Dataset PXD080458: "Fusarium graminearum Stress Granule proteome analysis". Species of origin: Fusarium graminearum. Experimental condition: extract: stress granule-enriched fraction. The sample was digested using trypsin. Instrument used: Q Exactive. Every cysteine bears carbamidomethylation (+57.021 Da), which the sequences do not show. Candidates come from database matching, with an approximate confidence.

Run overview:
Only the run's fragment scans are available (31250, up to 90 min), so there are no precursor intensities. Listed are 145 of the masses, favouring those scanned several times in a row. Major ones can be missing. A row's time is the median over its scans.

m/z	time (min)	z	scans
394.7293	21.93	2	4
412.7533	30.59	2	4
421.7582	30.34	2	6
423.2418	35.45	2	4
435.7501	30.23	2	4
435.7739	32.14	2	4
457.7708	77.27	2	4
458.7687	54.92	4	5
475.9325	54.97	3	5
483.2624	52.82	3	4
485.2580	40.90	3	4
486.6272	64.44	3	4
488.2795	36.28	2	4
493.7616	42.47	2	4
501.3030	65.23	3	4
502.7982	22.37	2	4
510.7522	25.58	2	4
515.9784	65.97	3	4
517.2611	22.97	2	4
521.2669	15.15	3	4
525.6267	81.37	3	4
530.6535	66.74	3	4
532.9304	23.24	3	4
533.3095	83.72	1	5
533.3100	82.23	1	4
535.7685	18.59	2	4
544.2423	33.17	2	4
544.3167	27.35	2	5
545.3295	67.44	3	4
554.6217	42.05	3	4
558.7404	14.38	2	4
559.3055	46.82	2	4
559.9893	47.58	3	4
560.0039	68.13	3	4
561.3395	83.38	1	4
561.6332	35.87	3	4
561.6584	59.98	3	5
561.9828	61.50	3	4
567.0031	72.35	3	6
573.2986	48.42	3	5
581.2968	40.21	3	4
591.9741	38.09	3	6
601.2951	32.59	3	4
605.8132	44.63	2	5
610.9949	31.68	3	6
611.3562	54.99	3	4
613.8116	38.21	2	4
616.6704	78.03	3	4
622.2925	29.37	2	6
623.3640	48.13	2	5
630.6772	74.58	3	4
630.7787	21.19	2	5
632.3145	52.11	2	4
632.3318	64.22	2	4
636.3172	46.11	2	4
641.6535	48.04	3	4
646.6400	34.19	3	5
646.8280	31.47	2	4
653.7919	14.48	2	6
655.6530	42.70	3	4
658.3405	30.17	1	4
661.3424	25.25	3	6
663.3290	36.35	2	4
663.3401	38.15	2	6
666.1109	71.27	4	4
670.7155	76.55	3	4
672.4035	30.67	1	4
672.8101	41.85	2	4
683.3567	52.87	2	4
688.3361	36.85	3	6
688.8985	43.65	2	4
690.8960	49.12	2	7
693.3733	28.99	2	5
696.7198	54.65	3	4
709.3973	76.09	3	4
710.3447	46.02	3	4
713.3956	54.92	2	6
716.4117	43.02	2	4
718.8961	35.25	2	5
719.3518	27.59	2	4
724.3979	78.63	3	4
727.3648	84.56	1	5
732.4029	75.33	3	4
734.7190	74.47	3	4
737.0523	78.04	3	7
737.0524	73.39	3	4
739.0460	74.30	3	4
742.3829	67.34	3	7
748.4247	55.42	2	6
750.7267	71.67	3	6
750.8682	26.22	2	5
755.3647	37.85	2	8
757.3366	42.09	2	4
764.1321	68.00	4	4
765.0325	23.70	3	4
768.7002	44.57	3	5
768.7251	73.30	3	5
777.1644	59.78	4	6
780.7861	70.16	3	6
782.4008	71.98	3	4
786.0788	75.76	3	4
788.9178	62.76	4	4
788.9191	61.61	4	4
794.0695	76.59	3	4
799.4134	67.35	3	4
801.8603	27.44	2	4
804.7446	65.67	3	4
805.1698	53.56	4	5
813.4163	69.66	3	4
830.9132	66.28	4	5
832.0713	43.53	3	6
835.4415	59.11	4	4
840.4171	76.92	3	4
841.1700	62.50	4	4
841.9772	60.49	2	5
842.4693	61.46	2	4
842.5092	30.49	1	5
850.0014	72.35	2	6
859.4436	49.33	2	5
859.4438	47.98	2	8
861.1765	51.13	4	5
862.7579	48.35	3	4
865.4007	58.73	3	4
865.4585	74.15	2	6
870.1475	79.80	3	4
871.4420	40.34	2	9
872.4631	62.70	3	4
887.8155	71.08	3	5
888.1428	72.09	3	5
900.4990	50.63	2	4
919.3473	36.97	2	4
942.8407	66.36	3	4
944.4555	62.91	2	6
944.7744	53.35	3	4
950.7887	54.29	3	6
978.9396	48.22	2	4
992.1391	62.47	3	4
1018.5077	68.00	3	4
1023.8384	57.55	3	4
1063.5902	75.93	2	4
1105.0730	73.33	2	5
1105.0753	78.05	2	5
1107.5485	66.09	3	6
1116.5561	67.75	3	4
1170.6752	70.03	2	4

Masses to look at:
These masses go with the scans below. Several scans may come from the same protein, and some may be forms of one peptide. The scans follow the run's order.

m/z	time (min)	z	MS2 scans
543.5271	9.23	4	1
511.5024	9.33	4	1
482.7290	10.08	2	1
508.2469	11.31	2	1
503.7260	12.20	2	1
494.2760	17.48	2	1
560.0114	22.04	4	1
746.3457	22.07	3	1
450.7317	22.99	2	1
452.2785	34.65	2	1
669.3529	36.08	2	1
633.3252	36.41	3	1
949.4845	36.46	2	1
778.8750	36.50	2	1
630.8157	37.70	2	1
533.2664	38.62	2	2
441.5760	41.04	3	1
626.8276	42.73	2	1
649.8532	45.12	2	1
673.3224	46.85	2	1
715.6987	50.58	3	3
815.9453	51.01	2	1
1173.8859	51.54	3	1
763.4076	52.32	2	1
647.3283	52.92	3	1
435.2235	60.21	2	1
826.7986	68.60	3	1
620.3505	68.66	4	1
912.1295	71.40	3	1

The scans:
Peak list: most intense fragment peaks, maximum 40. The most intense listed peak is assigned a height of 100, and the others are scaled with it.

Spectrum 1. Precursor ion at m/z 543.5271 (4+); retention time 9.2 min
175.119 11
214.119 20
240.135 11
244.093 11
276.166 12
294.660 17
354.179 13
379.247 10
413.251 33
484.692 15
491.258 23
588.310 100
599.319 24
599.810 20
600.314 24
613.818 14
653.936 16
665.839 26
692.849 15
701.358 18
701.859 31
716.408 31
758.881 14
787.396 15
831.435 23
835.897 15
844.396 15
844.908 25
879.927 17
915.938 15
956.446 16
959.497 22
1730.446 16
Match: KAAAAAN(deam)GNADQKQDKPTNTR, moderate or KAAAAANGN(deam)ADQKQDKPTNTR, very weak
The peaks do not settle the modification site.
Protein: Replication factor C subunit 2 (FUG_LOCUS257669, A0A2H3G6U9, Gibberella zeae)
Peak identities (first sequence):
y(1)+	175.119
y(2)+	276.166
y(4)+	491.258
y(5)+	588.310
y(5)++	294.660
y(6)+	716.408
y(7)+	831.435
y(8)+	959.497
y(11)++	665.839
y(12)++	701.358
y(15)++	844.396
y(16)++	879.927
b(5)+	413.251
b(7)+	599.319
b(11)+	956.446
y(10)-NH3++	599.810
y(12)-NH3++	692.849
y(15)-NH3++	835.897
int AAA	214.119
int DQ	244.093
y(10)-NH3++ 13C	600.314

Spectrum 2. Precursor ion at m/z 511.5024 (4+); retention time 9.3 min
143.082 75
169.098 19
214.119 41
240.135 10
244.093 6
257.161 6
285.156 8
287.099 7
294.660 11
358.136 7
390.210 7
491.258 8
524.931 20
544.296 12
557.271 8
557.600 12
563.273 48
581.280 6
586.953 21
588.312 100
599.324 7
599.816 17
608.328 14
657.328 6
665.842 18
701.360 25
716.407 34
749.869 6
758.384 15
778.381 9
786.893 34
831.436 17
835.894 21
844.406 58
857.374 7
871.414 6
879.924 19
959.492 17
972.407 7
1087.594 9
Match: AAAAAN(deam)GNADQKQDKPTNTR, very strong
Protein: Replication factor C subunit 2 (FUG_LOCUS257669, A0A2H3G6U9, Gibberella zeae)
Peak identities:
y(3)+	390.210
y(4)+	491.258
y(5)+	588.312
y(5)++	294.660
y(6)+	716.407
y(7)+	831.436
y(8)+	959.492
y(9)+	1087.594
y(9)++	544.296
y(10)++	608.328
y(11)++	665.842
y(12)++	701.360
y(13)++	758.384
y(14)++	786.893
y(14)+++	524.931
y(15)++	844.406
y(15)+++	563.273
y(16)++	879.924
y(16)+++	586.953
b(2)+	143.082
b(3)+	214.119
b(4)+	285.156
y(10)-H2O++	599.324
y(10)-NH3++	599.816
y(11)-NH3++	657.328
y(13)-NH3++	749.869
y(14)-NH3++	778.381
y(15)-NH3++	835.894
y(16)-NH3++	871.414
a(4)+	257.161
int DQ	244.093
int N(deam)GN	287.099
int AN(deam)GN	358.136

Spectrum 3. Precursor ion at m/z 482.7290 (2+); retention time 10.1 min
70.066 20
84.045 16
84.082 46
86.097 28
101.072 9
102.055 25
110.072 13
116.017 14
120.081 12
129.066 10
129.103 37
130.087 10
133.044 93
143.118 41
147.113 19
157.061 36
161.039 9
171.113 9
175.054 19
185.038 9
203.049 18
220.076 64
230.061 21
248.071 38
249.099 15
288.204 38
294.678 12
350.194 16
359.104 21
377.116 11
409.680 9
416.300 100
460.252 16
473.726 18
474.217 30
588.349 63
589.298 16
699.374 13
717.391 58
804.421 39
Match: CSEGDLRK, very strong
Protein: Replication factor C subunit 2 (FUG_LOCUS257669, A0A2H3G6U9, Gibberella zeae)
Peak identities:
y(1)+	147.113
y(3)+	416.300
y(5)+	588.349
y(5)++	294.678
y(6)+	717.391
y(7)+	804.421
b(2)+	248.071
b(3)+	377.116
b(7)++	409.680
y(1)-H2O+	129.103
y(1)-NH3+	130.087
y(6)-H2O++	350.194
b(2)-H2O+	230.061
b(3)-H2O+	359.104
a(1)+	133.044
a(2)+	220.076
prec-H2O++	473.726
prec-NH3++	474.217
Imm-E-H2O	84.045
Imm-K-NH3	84.082
Imm-L/I	86.097
Imm-E	102.055

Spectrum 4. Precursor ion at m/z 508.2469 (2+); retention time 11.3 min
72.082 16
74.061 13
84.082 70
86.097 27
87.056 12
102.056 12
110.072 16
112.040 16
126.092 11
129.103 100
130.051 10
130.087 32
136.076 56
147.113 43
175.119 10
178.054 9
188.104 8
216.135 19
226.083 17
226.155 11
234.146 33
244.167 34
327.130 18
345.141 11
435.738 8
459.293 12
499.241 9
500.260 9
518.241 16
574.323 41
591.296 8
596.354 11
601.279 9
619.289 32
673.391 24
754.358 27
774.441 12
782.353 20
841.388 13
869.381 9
Match: RTMETYSK, very strong
Protein: Replication factor C subunit 2 (FUG_LOCUS257669, A0A2H3G6U9, Gibberella zeae)
Peak identities:
y(1)+	147.113
y(2)+	234.146
b(4)+	518.241
b(5)+	619.289
b(6)+	782.353
b(7)+	869.381
y(1)-H2O+	129.103
y(1)-NH3+	130.087
y(2)-H2O+	216.135
b(5)-H2O+	601.279
a(5)+	591.296
a(6)+	754.358
a(7)+	841.388
prec-H2O++	499.241
Imm-T	74.061
Imm-K-NH3	84.082
Imm-E	102.056
Imm-Y	136.076

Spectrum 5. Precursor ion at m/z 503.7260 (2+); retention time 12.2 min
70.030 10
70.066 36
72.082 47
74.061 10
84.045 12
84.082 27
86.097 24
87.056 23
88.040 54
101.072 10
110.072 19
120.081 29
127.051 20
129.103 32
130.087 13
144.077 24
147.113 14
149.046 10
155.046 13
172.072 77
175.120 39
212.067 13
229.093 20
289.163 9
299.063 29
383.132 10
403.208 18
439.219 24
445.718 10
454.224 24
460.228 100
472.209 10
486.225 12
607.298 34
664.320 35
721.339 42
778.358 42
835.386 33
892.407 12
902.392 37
Match: NGGGGGFGGGNR, very strong
Protein: ATP-dependent RNA helicase (FUG_LOCUS89374, A0A4E9DTW5, Gibberella zeae)
Peak identities:
y(1)+	175.120
y(2)+	289.163
y(4)+	403.208
y(5)+	460.228
y(6)+	607.298
y(7)+	664.320
y(8)+	721.339
y(9)+	778.358
y(10)+	835.386
y(11)+	892.407
b(2)+	172.072
b(3)+	229.093
b(2)-NH3+	155.046
b(3)-NH3+	212.067
b(6)-NH3+	383.132
a(1)+	87.056
a(2)+	144.077
Imm-F	120.081

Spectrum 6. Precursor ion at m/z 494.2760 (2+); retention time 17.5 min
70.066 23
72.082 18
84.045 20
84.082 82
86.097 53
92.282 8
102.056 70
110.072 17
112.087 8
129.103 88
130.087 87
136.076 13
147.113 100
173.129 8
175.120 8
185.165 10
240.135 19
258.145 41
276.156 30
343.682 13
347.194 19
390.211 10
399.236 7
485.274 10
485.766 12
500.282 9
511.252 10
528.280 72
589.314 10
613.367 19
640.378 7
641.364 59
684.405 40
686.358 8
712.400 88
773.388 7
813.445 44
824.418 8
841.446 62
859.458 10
Match: RLEEIAEK, very strong
Protein: Replication factor C subunit 2 (FUG_LOCUS257669, A0A2H3G6U9, Gibberella zeae)
Peak identities:
y(1)+	147.113
y(2)+	276.156
y(3)+	347.194
b(3)+	399.236
b(4)+	528.280
b(5)+	641.364
b(6)+	712.400
b(7)+	841.446
y(1)-H2O+	129.103
y(1)-NH3+	130.087
y(2)-H2O+	258.145
b(4)-NH3+	511.252
b(7)-NH3+	824.418
a(4)+	500.282
a(5)+	613.367
a(6)+	684.405
a(7)+	813.445
prec-H2O++	485.274
prec-NH3++	485.766
Imm-E-H2O	84.045
Imm-K-NH3	84.082
Imm-L/I	86.097
Imm-E	102.056
Imm-R-NH3	112.087

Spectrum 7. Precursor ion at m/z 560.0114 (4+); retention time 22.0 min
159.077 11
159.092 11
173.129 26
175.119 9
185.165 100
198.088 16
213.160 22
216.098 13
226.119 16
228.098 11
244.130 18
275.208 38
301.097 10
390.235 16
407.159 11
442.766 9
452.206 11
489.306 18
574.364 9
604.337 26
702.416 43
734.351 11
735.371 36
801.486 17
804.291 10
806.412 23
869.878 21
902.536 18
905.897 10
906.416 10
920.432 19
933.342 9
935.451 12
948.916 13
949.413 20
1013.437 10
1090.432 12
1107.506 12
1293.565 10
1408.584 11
Match: LVGASASDKDGEGDEAMDVDKK, very strong
Protein: Replication factor C subunit 2 (FUG_LOCUS257669, A0A2H3G6U9, Gibberella zeae)
Peak identities:
y(2)+	275.208
y(3)+	390.235
y(4)+	489.306
y(5)+	604.337
y(6)+	735.371
y(7)+	806.412
y(8)+	935.451
y(10)+	1107.506
y(12)+	1293.565
y(13)+	1408.584
y(16)++	869.878
y(18)++	948.916
b(2)+	213.160
a(2)+	185.165
int AS	159.077
int GAS-H2O	198.088
int GAS	216.098
int DK	244.130
y(18)++ 13C	949.413

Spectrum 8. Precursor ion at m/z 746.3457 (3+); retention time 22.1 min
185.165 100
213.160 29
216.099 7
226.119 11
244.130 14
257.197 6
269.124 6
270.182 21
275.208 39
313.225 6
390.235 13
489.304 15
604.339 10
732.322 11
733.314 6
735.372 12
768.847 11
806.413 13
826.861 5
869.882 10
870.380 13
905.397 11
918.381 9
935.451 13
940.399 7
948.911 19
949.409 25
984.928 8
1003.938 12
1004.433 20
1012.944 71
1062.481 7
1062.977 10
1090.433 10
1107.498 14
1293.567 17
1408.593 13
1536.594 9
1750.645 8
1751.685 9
Same neutral mass as scan 7, at another charge and at about the same time. Recurring here: scan 7's y(6)+, y(7)+, y(8)+, y(10)+, y(12)+, y(13)+, y(16)++ and y(18)++.
Match: LVGASASDKDGEGDEAMDVDKK, very strong
Protein: Replication factor C subunit 2 (FUG_LOCUS257669, A0A2H3G6U9, Gibberella zeae)
Peak identities:
y(2)+	275.208
y(3)+	390.235
y(4)+	489.304
y(6)+	735.372
y(7)+	806.413
y(8)+	935.451
y(10)+	1107.498
y(12)+	1293.567
y(13)+	1408.593
y(14)++	768.847
y(16)++	869.882
y(17)++	905.397
y(18)++	948.911
y(20)++	1012.944
y(21)++	1062.481
b(2)+	213.160
b(3)+	270.182
y(2)-H2O+	257.197
y(18)-NH3++	940.399
y(20)-H2O++	1003.938
y(20)-NH3++	1004.433
a(2)+	185.165
int GAS	216.099
int DK	244.130
y(16)++ 13C	870.380
y(18)++ 13C	949.409
y(21)++ 13C	1062.977

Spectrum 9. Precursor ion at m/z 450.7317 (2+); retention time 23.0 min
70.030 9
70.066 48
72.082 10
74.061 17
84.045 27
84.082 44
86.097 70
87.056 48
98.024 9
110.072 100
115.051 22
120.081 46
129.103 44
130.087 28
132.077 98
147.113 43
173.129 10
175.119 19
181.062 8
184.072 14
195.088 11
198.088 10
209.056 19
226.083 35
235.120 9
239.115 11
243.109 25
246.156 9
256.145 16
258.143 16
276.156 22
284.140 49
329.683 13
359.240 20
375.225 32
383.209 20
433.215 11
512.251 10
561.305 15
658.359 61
Match: NQPWVEK, very strong
Protein: Replication factor C subunit 2 (FUG_LOCUS257669, A0A2H3G6U9, Gibberella zeae)
Peak identities:
y(1)+	147.113
y(2)+	276.156
y(3)+	375.225
y(4)+	561.305
y(5)+	658.359
y(5)++	329.683
b(2)+	243.109
y(1)-H2O+	129.103
y(1)-NH3+	130.087
y(2)-H2O+	258.143
b(2)-NH3+	226.083
a(1)+	87.056
int PWV	383.209
int PWVE	512.251
Imm-P	70.066
Imm-V	72.082
Imm-E-H2O	84.045
Imm-K-NH3	84.082

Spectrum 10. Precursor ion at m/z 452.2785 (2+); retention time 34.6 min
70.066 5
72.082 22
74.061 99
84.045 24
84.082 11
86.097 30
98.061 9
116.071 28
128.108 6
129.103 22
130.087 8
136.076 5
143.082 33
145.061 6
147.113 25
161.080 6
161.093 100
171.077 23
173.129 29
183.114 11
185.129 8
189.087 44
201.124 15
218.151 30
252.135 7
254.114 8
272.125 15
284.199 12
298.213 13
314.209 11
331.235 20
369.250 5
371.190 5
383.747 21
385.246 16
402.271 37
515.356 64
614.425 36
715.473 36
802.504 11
Match: TSTVLALAK, very strong
Protein: Replication factor C subunit 2 (FUG_LOCUS257669, A0A2H3G6U9, Gibberella zeae)
Peak identities:
y(1)+	147.113
y(2)+	218.151
y(3)+	331.235
y(4)+	402.271
y(5)+	515.356
y(6)+	614.425
y(7)+	715.473
y(8)+	802.504
b(2)+	189.087
y(1)-H2O+	129.103
y(1)-NH3+	130.087
y(2)-NH3+	201.124
y(3)-NH3+	314.209
y(4)-NH3+	385.246
b(2)-H2O+	171.077
b(3)-H2O+	272.125
b(4)-H2O+	371.190
a(1)+	74.061
a(2)+	161.093
int LA	185.129
int VLA	284.199
int LAL	298.213
int LALA	369.250
Imm-V	72.082
Imm-K-NH3	84.082
Imm-L/I	86.097

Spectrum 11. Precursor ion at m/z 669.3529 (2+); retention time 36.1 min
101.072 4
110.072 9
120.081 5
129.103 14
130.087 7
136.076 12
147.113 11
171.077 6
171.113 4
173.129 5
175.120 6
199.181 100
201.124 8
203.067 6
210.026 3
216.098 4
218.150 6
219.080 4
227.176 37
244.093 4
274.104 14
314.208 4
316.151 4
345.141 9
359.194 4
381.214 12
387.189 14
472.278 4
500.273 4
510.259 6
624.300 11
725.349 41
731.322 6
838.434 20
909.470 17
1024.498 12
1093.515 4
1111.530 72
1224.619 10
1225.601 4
Match: ILSDAITNEYAK, very strong
Protein: ubiquitinyl hydrolase 1 (FUG_LOCUS431526, A0A679NKR0, Gibberella zeae)
Peak identities:
y(1)+	147.113
y(2)+	218.150
y(3)+	381.214
y(4)+	510.259
y(5)+	624.300
y(6)+	725.349
y(7)+	838.434
y(8)+	909.470
y(9)+	1024.498
y(10)+	1111.530
y(11)+	1224.619
b(2)+	227.176
b(3)+	314.208
b(5)+	500.273
y(1)-H2O+	129.103
y(1)-NH3+	130.087
y(2)-NH3+	201.124
y(10)-H2O+	1093.515
a(2)+	199.181
a(5)+	472.278
int SD	203.067
int TN	216.098
int NE	244.093
int SDA	274.104
int LSD	316.151
int TNE	345.141
int LSDA	387.189
Imm-Y	136.076

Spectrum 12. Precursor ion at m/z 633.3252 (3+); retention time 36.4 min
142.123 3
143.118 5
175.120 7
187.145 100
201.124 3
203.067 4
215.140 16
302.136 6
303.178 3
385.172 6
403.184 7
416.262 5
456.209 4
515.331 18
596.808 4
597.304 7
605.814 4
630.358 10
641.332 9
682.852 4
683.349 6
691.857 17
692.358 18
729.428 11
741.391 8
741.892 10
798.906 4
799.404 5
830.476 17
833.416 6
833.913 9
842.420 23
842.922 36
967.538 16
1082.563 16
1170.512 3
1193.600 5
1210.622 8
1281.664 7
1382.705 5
Match: TLSDVTAQDHTVDVLQR, very strong
Protein: Replication factor C subunit 2 (FUG_LOCUS257669, A0A2H3G6U9, Gibberella zeae)
Peak identities:
y(1)+	175.120
y(2)+	303.178
y(3)+	416.262
y(4)+	515.331
y(5)+	630.358
y(6)+	729.428
y(7)+	830.476
y(8)+	967.538
y(9)+	1082.563
y(10)+	1210.622
y(10)++	605.814
y(11)+	1281.664
y(11)++	641.332
y(12)+	1382.705
y(12)++	691.857
y(13)++	741.391
y(14)++	798.906
y(15)++	842.420
b(2)+	215.140
y(10)-NH3+	1193.600
y(10)-H2O++	596.808
y(10)-NH3++	597.304
y(12)-H2O++	682.852
y(12)-NH3++	683.349
y(15)-H2O++	833.416
y(15)-NH3++	833.913
a(2)+	187.145
int LS	201.124
int SD	203.067
int SDV	302.136
int SDVT	403.184
y(12)++ 13C	692.358
y(13)++ 13C	741.892
y(14)++ 13C	799.404
y(15)++ 13C	842.922

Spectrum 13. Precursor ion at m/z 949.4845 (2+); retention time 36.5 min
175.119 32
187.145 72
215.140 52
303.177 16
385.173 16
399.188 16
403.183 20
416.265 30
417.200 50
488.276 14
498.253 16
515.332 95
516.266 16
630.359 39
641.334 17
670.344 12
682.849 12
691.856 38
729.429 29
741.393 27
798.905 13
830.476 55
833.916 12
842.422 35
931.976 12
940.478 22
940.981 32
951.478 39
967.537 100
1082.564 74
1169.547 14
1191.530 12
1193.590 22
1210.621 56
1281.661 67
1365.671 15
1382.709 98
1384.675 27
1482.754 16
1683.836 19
The same neutral mass as scan 12, at another charge and at about the same time. Recurring here: scan 12's y(10)+, y(11)+, y(11)++, y(12)+, y(12)++, y(13)++, y(14)++ and y(15)++.
Match: TLSDVTAQDHTVDVLQR, very strong
Protein: Replication factor C subunit 2 (FUG_LOCUS257669, A0A2H3G6U9, Gibberella zeae)
Peak identities:
y(1)+	175.119
y(2)+	303.177
y(3)+	416.265
y(4)+	515.332
y(5)+	630.359
y(6)+	729.429
y(7)+	830.476
y(8)+	967.537
y(9)+	1082.564
y(10)+	1210.621
y(11)+	1281.661
y(11)++	641.334
y(12)+	1382.709
y(12)++	691.856
y(13)++	741.393
y(14)++	798.905
y(15)+	1683.836
y(15)++	842.422
b(2)+	215.140
b(4)+	417.200
b(5)+	516.266
b(11)+	1169.547
y(10)-NH3+	1193.590
y(12)-NH3+	1365.671
y(12)-H2O++	682.849
y(15)-NH3++	833.916
b(4)-H2O+	399.188
b(5)-H2O+	498.253
b(7)-H2O+	670.344
a(2)+	187.145
a(5)+	488.276
prec-H2O++	940.478
prec-NH3++	940.981
int SDVT	403.183

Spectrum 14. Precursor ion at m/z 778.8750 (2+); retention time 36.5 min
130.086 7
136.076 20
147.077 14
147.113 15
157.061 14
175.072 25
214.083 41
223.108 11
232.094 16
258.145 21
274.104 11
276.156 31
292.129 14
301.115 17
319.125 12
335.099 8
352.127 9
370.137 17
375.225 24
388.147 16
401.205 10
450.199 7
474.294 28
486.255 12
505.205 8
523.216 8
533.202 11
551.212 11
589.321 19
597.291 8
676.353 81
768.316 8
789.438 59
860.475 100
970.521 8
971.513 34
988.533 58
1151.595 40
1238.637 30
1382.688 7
Match: SSGSSYQAISDVVEK, very strong
Protein: Replication factor C subunit 2 (FUG_LOCUS257669, A0A2H3G6U9, Gibberella zeae)
Peak identities:
y(1)+	147.113
y(2)+	276.156
y(3)+	375.225
y(4)+	474.294
y(5)+	589.321
y(6)+	676.353
y(7)+	789.438
y(8)+	860.475
y(9)+	988.533
y(10)+	1151.595
y(11)+	1238.637
y(13)+	1382.688
b(2)+	175.072
b(3)+	232.094
b(4)+	319.125
b(8)+	768.316
y(1)-NH3+	130.086
y(2)-H2O+	258.145
y(9)-H2O+	970.521
y(9)-NH3+	971.513
y(9)-NH3++	486.255
b(2)-H2O+	157.061
b(3)-H2O+	214.083
b(4)-H2O+	301.115
b(5)-H2O+	388.147
b(6)-H2O+	551.212
a(2)+	147.077
int YQ	292.129
int SDVV	401.205
int SYQA	450.199
Imm-Y	136.076

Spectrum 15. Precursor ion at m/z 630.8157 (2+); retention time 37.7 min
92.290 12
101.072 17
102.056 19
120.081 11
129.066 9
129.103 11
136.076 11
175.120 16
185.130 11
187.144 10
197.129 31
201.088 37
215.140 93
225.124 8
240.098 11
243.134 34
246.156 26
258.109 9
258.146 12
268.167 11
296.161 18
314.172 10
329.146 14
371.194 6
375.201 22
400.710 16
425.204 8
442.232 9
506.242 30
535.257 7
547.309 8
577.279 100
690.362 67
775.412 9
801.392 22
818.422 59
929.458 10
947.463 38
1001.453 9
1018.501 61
Match: ELAEQIAMEAR, very strong
Protein: ATP-dependent RNA helicase (FUG_LOCUS89374, A0A4E9DTW5, Gibberella zeae)
Peak identities:
y(1)+	175.120
y(2)+	246.156
y(3)+	375.201
y(4)+	506.242
y(5)+	577.279
y(6)+	690.362
y(7)+	818.422
y(8)+	947.463
y(9)+	1018.501
b(2)+	243.134
b(3)+	314.172
y(7)-NH3+	801.392
y(7)-H2O++	400.710
y(8)-H2O+	929.458
b(2)-H2O+	225.124
b(3)-H2O+	296.161
b(4)-H2O+	425.204
a(1)+	102.056
a(2)+	215.140
int LA	185.130
int AE	201.088
int EQ-H2O	240.098
int EQ	258.109
int AEQ	329.146
int EQI	371.194
int LAEQ	442.232
Imm-Q	101.072

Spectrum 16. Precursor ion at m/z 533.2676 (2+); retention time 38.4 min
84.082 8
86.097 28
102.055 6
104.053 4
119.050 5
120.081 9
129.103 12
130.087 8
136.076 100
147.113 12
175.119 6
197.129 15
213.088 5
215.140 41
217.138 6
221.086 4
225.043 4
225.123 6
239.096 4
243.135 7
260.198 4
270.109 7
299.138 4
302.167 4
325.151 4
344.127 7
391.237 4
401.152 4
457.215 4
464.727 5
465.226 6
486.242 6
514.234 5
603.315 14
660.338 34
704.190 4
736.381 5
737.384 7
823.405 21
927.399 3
Match: ELYGPDMIK, very strong
Protein: Replication factor C subunit 2 (FUG_LOCUS257669, A0A2H3G6U9, Gibberella zeae)
Peak identities:
y(1)+	147.113
y(2)+	260.198
y(3)+	391.237
y(5)+	603.315
y(5)++	302.167
y(6)+	660.338
y(7)+	823.405
b(2)+	243.135
y(1)-H2O+	129.103
y(1)-NH3+	130.087
b(2)-H2O+	225.123
a(1)+	102.055
a(2)+	215.140
int PD	213.088
int GPD	270.109
int PDM	344.127
int GPDM	401.152
int PDMI	457.215
Imm-K-NH3	84.082
Imm-L/I	86.097
Imm-M	104.053
Imm-Y	136.076

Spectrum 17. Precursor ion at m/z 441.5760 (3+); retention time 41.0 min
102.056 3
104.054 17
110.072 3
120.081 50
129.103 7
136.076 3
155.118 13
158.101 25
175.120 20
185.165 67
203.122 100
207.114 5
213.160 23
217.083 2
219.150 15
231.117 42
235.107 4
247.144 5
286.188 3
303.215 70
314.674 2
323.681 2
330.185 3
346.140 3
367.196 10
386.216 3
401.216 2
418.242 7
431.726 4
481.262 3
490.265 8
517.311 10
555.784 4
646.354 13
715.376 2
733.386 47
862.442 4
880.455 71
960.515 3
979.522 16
Match: IVMVFSEVDKR, very strong
Protein: Replication factor C subunit 2 (FUG_LOCUS257669, A0A2H3G6U9, Gibberella zeae)
Peak identities:
y(1)+	175.120
y(2)+	303.215
y(3)+	418.242
y(4)+	517.311
y(5)+	646.354
y(5)++	323.681
y(6)+	733.386
y(6)++	367.196
y(7)+	880.455
y(8)+	979.522
y(8)++	490.265
y(9)++	555.784
b(2)+	213.160
y(2)-NH3+	286.188
y(3)-NH3+	401.216
y(5)-H2O++	314.674
y(6)-H2O+	715.376
y(7)-H2O+	862.442
y(7)-H2O++	431.726
y(8)-H2O++	481.262
a(2)+	185.165
int VM-CO	203.122
int FS-CO	207.114
int SE	217.083
int VF-CO	219.150
int VM	231.117
int FS	235.107
int VF	247.144
int VMV	330.185
Imm-E	102.056
Imm-M	104.054
Imm-F	120.081

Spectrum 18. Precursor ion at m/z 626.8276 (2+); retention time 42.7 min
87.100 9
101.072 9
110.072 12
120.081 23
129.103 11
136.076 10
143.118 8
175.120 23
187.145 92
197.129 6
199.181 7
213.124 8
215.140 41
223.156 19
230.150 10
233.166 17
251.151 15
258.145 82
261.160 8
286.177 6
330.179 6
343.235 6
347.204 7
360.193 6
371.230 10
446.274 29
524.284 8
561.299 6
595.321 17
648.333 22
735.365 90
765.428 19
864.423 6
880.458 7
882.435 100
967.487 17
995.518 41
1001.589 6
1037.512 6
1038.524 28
Match: SGILFSSDVTAR, very strong
Protein: ATP-dependent RNA helicase (FUG_LOCUS89374, A0A4E9DTW5, Gibberella zeae)
Peak identities:
y(1)+	175.120
y(3)+	347.204
y(4)+	446.274
y(5)+	561.299
y(6)+	648.333
y(7)+	735.365
y(8)+	882.435
y(9)+	995.518
b(3)+	258.145
b(4)+	371.230
y(3)-NH3+	330.179
y(8)-H2O+	864.423
a(3)+	230.150
a(4)+	343.235
int LF-CO	233.166
int LF	261.160
Imm-F	120.081

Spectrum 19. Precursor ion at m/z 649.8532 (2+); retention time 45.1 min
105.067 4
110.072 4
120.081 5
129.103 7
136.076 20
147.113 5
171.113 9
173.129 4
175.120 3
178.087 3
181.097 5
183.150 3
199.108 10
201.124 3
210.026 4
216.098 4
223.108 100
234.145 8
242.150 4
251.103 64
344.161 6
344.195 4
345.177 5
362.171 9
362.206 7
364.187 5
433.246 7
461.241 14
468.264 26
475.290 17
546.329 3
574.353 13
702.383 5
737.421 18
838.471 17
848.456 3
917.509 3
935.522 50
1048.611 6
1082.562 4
Match: SYLPTYVLQSK, very strong
Protein: ATP-dependent RNA helicase (FUG_LOCUS89374, A0A4E9DTW5, Gibberella zeae)
Peak identities:
y(1)+	147.113
y(2)+	234.145
y(3)+	362.206
y(4)+	475.290
y(5)+	574.353
y(6)+	737.421
y(7)+	838.471
y(8)+	935.522
y(8)++	468.264
y(9)+	1048.611
b(2)+	251.103
b(3)+	364.187
b(4)+	461.241
y(1)-H2O+	129.103
y(3)-H2O+	344.195
y(3)-NH3+	345.177
y(8)-H2O+	917.509
a(2)+	223.108
a(4)+	433.246
int PT-CO	171.113
int PT-H2O	181.097
int PT	199.108
int QS	216.098
int LQ	242.150
int PTY-H2O	344.161
int PTY	362.171
int PTYVLQ	702.383
Imm-Y	136.076

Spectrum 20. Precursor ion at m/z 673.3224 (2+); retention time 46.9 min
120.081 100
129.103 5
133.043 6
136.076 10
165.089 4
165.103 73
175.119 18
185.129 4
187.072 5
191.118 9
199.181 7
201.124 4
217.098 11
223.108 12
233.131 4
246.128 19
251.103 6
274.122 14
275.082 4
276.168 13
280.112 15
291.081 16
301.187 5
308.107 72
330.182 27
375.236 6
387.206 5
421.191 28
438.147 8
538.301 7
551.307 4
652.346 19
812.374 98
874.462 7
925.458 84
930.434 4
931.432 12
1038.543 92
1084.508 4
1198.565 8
Match: FCLICNYVTR, very strong
Protein: Replication factor C subunit 2 (FUG_LOCUS257669, A0A2H3G6U9, Gibberella zeae)
Peak identities:
y(1)+	175.119
y(2)+	276.168
y(3)+	375.236
y(4)+	538.301
y(5)+	652.346
y(6)+	812.374
y(7)+	925.458
y(8)+	1038.543
y(9)+	1198.565
b(2)+	308.107
b(3)+	421.191
a(2)+	280.112
int VT	201.124
int CL-CO	246.128
int CL	274.122
int CN	275.082
int CLI	387.206
int CNY	438.147
Imm-F	120.081
Imm-C(cam)	133.043
Imm-Y	136.076

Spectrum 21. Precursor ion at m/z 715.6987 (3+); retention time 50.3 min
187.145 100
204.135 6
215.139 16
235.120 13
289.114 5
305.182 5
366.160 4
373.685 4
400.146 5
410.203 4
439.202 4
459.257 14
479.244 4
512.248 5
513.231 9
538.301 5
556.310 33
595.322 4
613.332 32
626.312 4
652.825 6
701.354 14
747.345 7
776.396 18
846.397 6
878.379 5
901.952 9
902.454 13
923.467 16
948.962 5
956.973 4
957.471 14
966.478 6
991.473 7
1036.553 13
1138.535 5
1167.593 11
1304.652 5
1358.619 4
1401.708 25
Match: TLQSSNLPHMLFYGPPGTGK, very strong
Protein: Replication factor C subunit 2 (FUG_LOCUS257669, A0A2H3G6U9, Gibberella zeae)
Peak identities:
y(2)+	204.135
y(3)+	305.182
y(5)+	459.257
y(6)+	556.310
y(7)+	613.332
y(8)+	776.396
y(9)+	923.467
y(10)+	1036.553
y(11)+	1167.593
y(12)+	1304.652
y(12)++	652.825
y(13)+	1401.708
y(13)++	701.354
y(17)++	901.952
b(2)+	215.139
y(6)-H2O+	538.301
y(7)-H2O+	595.322
y(18)-H2O++	956.973
y(18)-NH3++	957.471
b(19)-NH3++	991.473
a(2)+	187.145
int PH	235.120
int SSN	289.114
int PHM	366.160
int PPGTG	410.203
int LPHM	479.244
int PHMLF	626.312
y(17)++ 13C	902.454

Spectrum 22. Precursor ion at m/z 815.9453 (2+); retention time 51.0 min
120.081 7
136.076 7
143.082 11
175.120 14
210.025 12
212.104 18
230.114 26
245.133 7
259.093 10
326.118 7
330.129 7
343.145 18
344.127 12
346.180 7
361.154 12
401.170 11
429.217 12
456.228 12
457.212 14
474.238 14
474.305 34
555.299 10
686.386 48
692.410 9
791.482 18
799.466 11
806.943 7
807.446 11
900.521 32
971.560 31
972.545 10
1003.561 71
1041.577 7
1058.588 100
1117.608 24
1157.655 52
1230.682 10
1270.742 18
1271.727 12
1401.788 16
Match: QTMLVSATIPDSVIR, very strong
Protein: ATP-dependent RNA helicase (FUG_LOCUS89374, A0A4E9DTW5, Gibberella zeae)
Peak identities:
y(1)+	175.120
y(4)+	474.305
y(6)+	686.386
y(7)+	799.466
y(8)+	900.521
y(9)+	971.560
y(10)+	1058.588
y(11)+	1157.655
y(12)+	1270.742
y(13)+	1401.788
b(2)+	230.114
b(3)+	361.154
b(4)+	474.238
b(2)-H2O+	212.104
b(3)-H2O+	343.145
b(3)-NH3+	344.127
b(4)-H2O+	456.228
b(4)-NH3+	457.212
b(5)-H2O+	555.299
prec-H2O++	806.943
int ML	245.133
int TML	346.180
prec-H2O++ 13C	807.446
Likely co-fragmented peptide: AAEELNPDVSAVFIR (2+, m/z 815.92): b(2)+ 143.082, b(4)+ 401.170, y(6)+ 692.410, y(7)+ 791.482, y(9)+ 1003.561, y(10)+ 1117.608, y(11)+ 1230.682

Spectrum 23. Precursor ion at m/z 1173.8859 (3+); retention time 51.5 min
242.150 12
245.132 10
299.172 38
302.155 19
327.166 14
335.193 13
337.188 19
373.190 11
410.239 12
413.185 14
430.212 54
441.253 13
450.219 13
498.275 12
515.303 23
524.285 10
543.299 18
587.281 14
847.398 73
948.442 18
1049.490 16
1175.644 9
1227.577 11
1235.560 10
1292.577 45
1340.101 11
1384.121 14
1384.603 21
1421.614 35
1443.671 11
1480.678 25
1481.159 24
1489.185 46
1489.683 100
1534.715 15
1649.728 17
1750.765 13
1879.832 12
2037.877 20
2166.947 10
Match: MLQGLPIAQNSSLESAETDIEGGETTPYHDSTK, very strong
Protein: ATP-dependent RNA helicase (FUG_LOCUS89374, A0A4E9DTW5, Gibberella zeae)
Peak identities:
y(3)+	335.193
y(4)+	450.219
y(5)+	587.281
y(7)+	847.398
y(8)+	948.442
y(9)+	1049.490
y(11)+	1235.560
y(12)+	1292.577
y(13)+	1421.614
y(14)+	1534.715
y(15)+	1649.728
y(16)+	1750.765
y(17)+	1879.832
y(19)+	2037.877
y(20)+	2166.947
y(26)++	1384.121
y(28)++	1489.185
b(2)+	245.132
b(3)+	373.190
b(4)+	430.212
b(5)+	543.299
y(25)-NH3++	1340.101
y(28)-NH3++	1480.678
b(4)-NH3+	413.185
a(5)+	515.303
int LQ	242.150
int LQG	299.172
int PIAQ	410.239
int PIAQN	524.285
y(28)++ 13C	1489.683

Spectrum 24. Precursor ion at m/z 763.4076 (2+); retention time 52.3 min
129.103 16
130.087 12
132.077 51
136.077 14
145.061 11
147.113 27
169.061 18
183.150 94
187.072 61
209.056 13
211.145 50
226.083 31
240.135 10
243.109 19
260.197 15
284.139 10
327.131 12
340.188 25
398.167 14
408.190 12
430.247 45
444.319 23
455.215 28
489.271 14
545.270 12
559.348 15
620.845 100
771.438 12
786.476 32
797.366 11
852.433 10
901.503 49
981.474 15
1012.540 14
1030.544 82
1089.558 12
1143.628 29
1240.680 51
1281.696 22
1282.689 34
Match: EGVPLEDGAVDALIK, very strong
Protein: Replication factor C subunit 2 (FUG_LOCUS257669, A0A2H3G6U9, Gibberella zeae)
Peak identities:
y(1)+	147.113
y(2)+	260.197
y(4)+	444.319
y(5)+	559.348
y(8)+	786.476
y(9)+	901.503
y(10)+	1030.544
y(11)+	1143.628
y(12)+	1240.680
y(12)++	620.845
b(2)+	187.072
b(8)+	797.366
y(1)-H2O+	129.103
y(1)-NH3+	130.087
y(10)-H2O+	1012.540
b(2)-H2O+	169.061
int PL-CO	183.150
int PL	211.145
int PLE	340.188
int PLED	455.215

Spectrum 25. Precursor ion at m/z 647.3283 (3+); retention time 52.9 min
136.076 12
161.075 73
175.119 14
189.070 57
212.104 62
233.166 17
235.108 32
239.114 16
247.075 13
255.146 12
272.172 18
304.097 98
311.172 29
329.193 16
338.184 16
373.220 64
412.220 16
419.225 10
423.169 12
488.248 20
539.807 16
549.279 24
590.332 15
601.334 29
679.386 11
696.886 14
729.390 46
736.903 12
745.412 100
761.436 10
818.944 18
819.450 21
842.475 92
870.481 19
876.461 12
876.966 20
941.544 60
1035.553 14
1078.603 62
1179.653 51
Match: GMDFPNVTHVIQIDTPR, very strong
Protein: ATP-dependent RNA helicase (FUG_LOCUS89374, A0A4E9DTW5, Gibberella zeae)
Peak identities:
y(1)+	175.119
y(2)+	272.172
y(3)+	373.220
y(4)+	488.248
y(5)+	601.334
y(6)+	729.390
y(7)+	842.475
y(8)+	941.544
y(9)+	1078.603
y(9)++	539.807
y(10)+	1179.653
y(10)++	590.332
y(12)++	696.886
y(13)++	745.412
y(14)++	818.944
y(15)++	876.461
b(2)+	189.070
b(3)+	304.097
y(2)-NH3+	255.146
y(13)-NH3++	736.903
a(2)+	161.075
int PN	212.104
int TH	239.114
int MD	247.075
int PNV	311.172
int VTH	338.184
int PNVT	412.220
int PNVTH	549.279
y(14)++ 13C	819.450
y(15)++ 13C	876.966

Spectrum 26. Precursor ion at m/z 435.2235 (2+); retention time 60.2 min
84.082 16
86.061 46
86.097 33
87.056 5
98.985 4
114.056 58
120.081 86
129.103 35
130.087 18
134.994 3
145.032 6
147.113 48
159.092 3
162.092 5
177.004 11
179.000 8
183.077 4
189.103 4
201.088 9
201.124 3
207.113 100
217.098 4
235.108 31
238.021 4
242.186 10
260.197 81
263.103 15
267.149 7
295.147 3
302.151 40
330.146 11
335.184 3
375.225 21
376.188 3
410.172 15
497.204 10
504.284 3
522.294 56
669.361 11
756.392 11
Match: (ac)-ASFFDLK, very strong
Protein: Replication factor C subunit 2 (FUG_LOCUS257669, A0A2H3G6U9, Gibberella zeae)
Peak identities:
y(1)+	147.113
y(2)+	260.197
y(3)+	375.225
y(4)+	522.294
y(5)+	669.361
y(5)++	335.184
y(6)+	756.392
b(1)+	114.056
b(2)+	201.088
y(1)-H2O+	129.103
y(1)-NH3+	130.087
y(2)-H2O+	242.186
y(4)-H2O+	504.284
b(2)-H2O+	183.077
b(3)-H2O+	330.146
a(1)+	86.061
int SF-CO	207.113
int SF-H2O	217.098
int SF	235.108
int FD	263.103
int FF-CO	267.149
int FF	295.147
int FDL	376.188
int FFD	410.172
int SFFD	497.204
Imm-K-NH3	84.082
Imm-L/I	86.097
Imm-F	120.081

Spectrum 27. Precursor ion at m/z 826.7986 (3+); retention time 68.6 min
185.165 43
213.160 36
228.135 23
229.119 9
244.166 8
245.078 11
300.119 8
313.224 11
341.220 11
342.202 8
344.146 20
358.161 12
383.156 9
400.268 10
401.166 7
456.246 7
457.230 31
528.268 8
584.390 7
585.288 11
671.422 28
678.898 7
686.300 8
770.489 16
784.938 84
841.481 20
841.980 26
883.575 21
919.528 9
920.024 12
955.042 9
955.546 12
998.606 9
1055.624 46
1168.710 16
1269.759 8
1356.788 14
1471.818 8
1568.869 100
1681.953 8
Match: IVEDIAGVIPDSTIGDLVSAIRPK, very strong
Protein: Replication factor C subunit 2 (FUG_LOCUS257669, A0A2H3G6U9, Gibberella zeae)
Peak identities:
y(2)+	244.166
y(3)+	400.268
y(5)+	584.390
y(6)+	671.422
y(7)+	770.489
y(8)+	883.575
y(9)+	998.606
y(10)+	1055.624
y(11)+	1168.710
y(12)+	1269.759
y(13)+	1356.788
y(13)++	678.898
y(14)+	1471.818
y(15)+	1568.869
y(15)++	784.938
y(16)+	1681.953
y(16)++	841.481
y(18)++	919.528
y(19)++	955.042
b(2)+	213.160
b(3)+	342.202
b(4)+	457.230
a(2)+	185.165
int AGV	228.135
int VE	229.119
int ED	245.078
int PDS	300.119
int IAGV	341.220
int VED	344.146
int EDI	358.161
int PDST	401.166
y(16)++ 13C	841.980
y(18)++ 13C	920.024
y(19)++ 13C	955.546

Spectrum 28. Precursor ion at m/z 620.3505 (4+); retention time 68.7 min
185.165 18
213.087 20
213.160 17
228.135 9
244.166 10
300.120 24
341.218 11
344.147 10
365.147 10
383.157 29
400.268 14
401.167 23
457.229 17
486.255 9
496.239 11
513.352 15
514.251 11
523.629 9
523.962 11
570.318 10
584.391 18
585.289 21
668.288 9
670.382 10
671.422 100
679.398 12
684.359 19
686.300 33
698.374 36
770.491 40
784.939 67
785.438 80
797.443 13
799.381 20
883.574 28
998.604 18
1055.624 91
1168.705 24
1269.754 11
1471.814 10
Same neutral mass as scan 27, at another charge and at about the same time. Recurring here: scan 27's y(7)+, y(8)+, y(9)+, y(10)+, y(11)+, y(12)+, y(14)+ and y(15)++.
Match: IVEDIAGVIPDSTIGDLVSAIRPK, very strong
Protein: Replication factor C subunit 2 (FUG_LOCUS257669, A0A2H3G6U9, Gibberella zeae)
Peak identities:
y(2)+	244.166
y(3)+	400.268
y(4)+	513.352
y(5)+	584.391
y(6)+	671.422
y(7)+	770.491
y(8)+	883.574
y(9)+	998.604
y(10)+	1055.624
y(11)+	1168.705
y(12)+	1269.754
y(14)+	1471.814
y(15)++	784.939
y(15)+++	523.629
b(2)+	213.160
b(4)+	457.229
b(5)+	570.318
b(7)+	698.374
b(8)+	797.443
y(13)-NH3++	670.382
a(2)+	185.165
int PD	213.087
int AGV	228.135
int PDS	300.120
int IAGV	341.218
int VED	344.147
int PDST	401.167
int PDSTI	514.251
y(15)+++ 13C	523.962
y(15)++ 13C	785.438

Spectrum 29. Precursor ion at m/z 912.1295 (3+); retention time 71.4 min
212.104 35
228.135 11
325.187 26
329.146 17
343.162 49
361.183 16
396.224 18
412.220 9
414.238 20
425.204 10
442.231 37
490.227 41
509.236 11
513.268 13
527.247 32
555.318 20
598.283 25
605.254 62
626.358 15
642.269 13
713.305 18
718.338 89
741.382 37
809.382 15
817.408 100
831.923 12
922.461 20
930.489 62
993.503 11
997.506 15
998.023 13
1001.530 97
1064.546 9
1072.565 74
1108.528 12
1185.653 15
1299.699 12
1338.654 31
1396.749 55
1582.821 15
Match: LNDVLADPGSGIDAPNLAALVLDEADR, strong
Protein: ATP-dependent RNA helicase (FUG_LOCUS89374, A0A4E9DTW5, Gibberella zeae)
Peak identities:
y(3)+	361.183
y(4)+	490.227
y(5)+	605.254
y(6)+	718.338
y(7)+	817.408
y(8)+	930.489
y(9)+	1001.530
y(10)+	1072.565
y(11)+	1185.653
y(12)+	1299.699
y(13)+	1396.749
y(15)+	1582.821
y(20)++	997.506
b(2)+	228.135
b(3)+	343.162
b(4)+	442.231
b(5)+	555.318
b(6)+	626.358
b(7)+	741.382
b(14)+	1338.654
b(4)-NH3+	425.204
a(4)+	414.238
int PN	212.104
int PNL	325.187
int NDV	329.146
int APNL	396.224
int PGSGI	412.220
int PGSGID	527.247

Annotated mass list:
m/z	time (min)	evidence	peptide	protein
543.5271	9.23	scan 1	KAAAAAN(deam)GNADQKQDKPTNTR (site uncertain)	Replication factor C subunit 2 (A0A2H3G6U9)
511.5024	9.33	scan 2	AAAAAN(deam)GNADQKQDKPTNTR	Replication factor C subunit 2 (A0A2H3G6U9)
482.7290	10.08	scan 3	CSEGDLRK	Replication factor C subunit 2 (A0A2H3G6U9)
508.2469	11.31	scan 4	RTMETYSK	Replication factor C subunit 2 (A0A2H3G6U9)
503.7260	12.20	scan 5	NGGGGGFGGGNR	ATP-dependent RNA helicase (A0A4E9DTW5)
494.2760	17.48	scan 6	RLEEIAEK	Replication factor C subunit 2 (A0A2H3G6U9)
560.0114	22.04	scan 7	LVGASASDKDGEGDEAMDVDKK	Replication factor C subunit 2 (A0A2H3G6U9)
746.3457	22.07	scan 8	LVGASASDKDGEGDEAMDVDKK	Replication factor C subunit 2 (A0A2H3G6U9)
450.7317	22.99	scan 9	NQPWVEK	Replication factor C subunit 2 (A0A2H3G6U9)
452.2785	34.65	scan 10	TSTVLALAK	Replication factor C subunit 2 (A0A2H3G6U9)
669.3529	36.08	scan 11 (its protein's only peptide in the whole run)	ILSDAITNEYAK	ubiquitinyl hydrolase 1 (A0A679NKR0) (rests on one peptide)
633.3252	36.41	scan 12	TLSDVTAQDHTVDVLQR	Replication factor C subunit 2 (A0A2H3G6U9)
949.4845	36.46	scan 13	TLSDVTAQDHTVDVLQR	Replication factor C subunit 2 (A0A2H3G6U9)
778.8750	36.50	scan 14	SSGSSYQAISDVVEK	Replication factor C subunit 2 (A0A2H3G6U9)
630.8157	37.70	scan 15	ELAEQIAMEAR	ATP-dependent RNA helicase (A0A4E9DTW5)
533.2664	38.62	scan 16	ELYGPDMIK	Replication factor C subunit 2 (A0A2H3G6U9)
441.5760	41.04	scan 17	IVMVFSEVDKR	Replication factor C subunit 2 (A0A2H3G6U9)
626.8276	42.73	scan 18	SGILFSSDVTAR	ATP-dependent RNA helicase (A0A4E9DTW5)
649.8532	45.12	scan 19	SYLPTYVLQSK	ATP-dependent RNA helicase (A0A4E9DTW5)
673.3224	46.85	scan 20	FCLICNYVTR	Replication factor C subunit 2 (A0A2H3G6U9)
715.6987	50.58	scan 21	TLQSSNLPHMLFYGPPGTGK	Replication factor C subunit 2 (A0A2H3G6U9)
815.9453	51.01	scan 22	QTMLVSATIPDSVIR	ATP-dependent RNA helicase (A0A4E9DTW5)
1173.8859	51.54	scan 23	MLQGLPIAQNSSLESAETDIEGGETTPYHDSTK	ATP-dependent RNA helicase (A0A4E9DTW5)
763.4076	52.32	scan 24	EGVPLEDGAVDALIK	Replication factor C subunit 2 (A0A2H3G6U9)
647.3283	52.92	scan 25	GMDFPNVTHVIQIDTPR	ATP-dependent RNA helicase (A0A4E9DTW5)
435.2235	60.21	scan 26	(ac)-ASFFDLK	Replication factor C subunit 2 (A0A2H3G6U9)
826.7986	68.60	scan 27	IVEDIAGVIPDSTIGDLVSAIRPK	Replication factor C subunit 2 (A0A2H3G6U9)
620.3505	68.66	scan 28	IVEDIAGVIPDSTIGDLVSAIRPK	Replication factor C subunit 2 (A0A2H3G6U9)
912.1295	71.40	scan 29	LNDVLADPGSGIDAPNLAALVLDEADR	ATP-dependent RNA helicase (A0A4E9DTW5)

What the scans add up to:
- Scans 1, 2, 3, 4, 6, 7, 8, 9, 10, 12, 13, 14, 16, 17, 20, 21, 24, 26, 27 and 28: 17 peptides of Replication factor C subunit 2 (FUG_LOCUS257669, A0A2H3G6U9, Gibberella zeae). These scans cover residues 2-8, 11-38, 43-97, 163-170, 174-183, 208-238, 249-270, 276-314 and 347-357 of its 382 residues.
- Scans 5, 15, 18, 19, 22, 23, 25 and 29: 8 peptides of ATP-dependent RNA helicase (FUG_LOCUS89374, A0A4E9DTW5, Gibberella zeae). These scans cover residues 498-508, 549-575, 601-615, 712-722, 740-768, 804-836 and 958-969 of its 998 residues.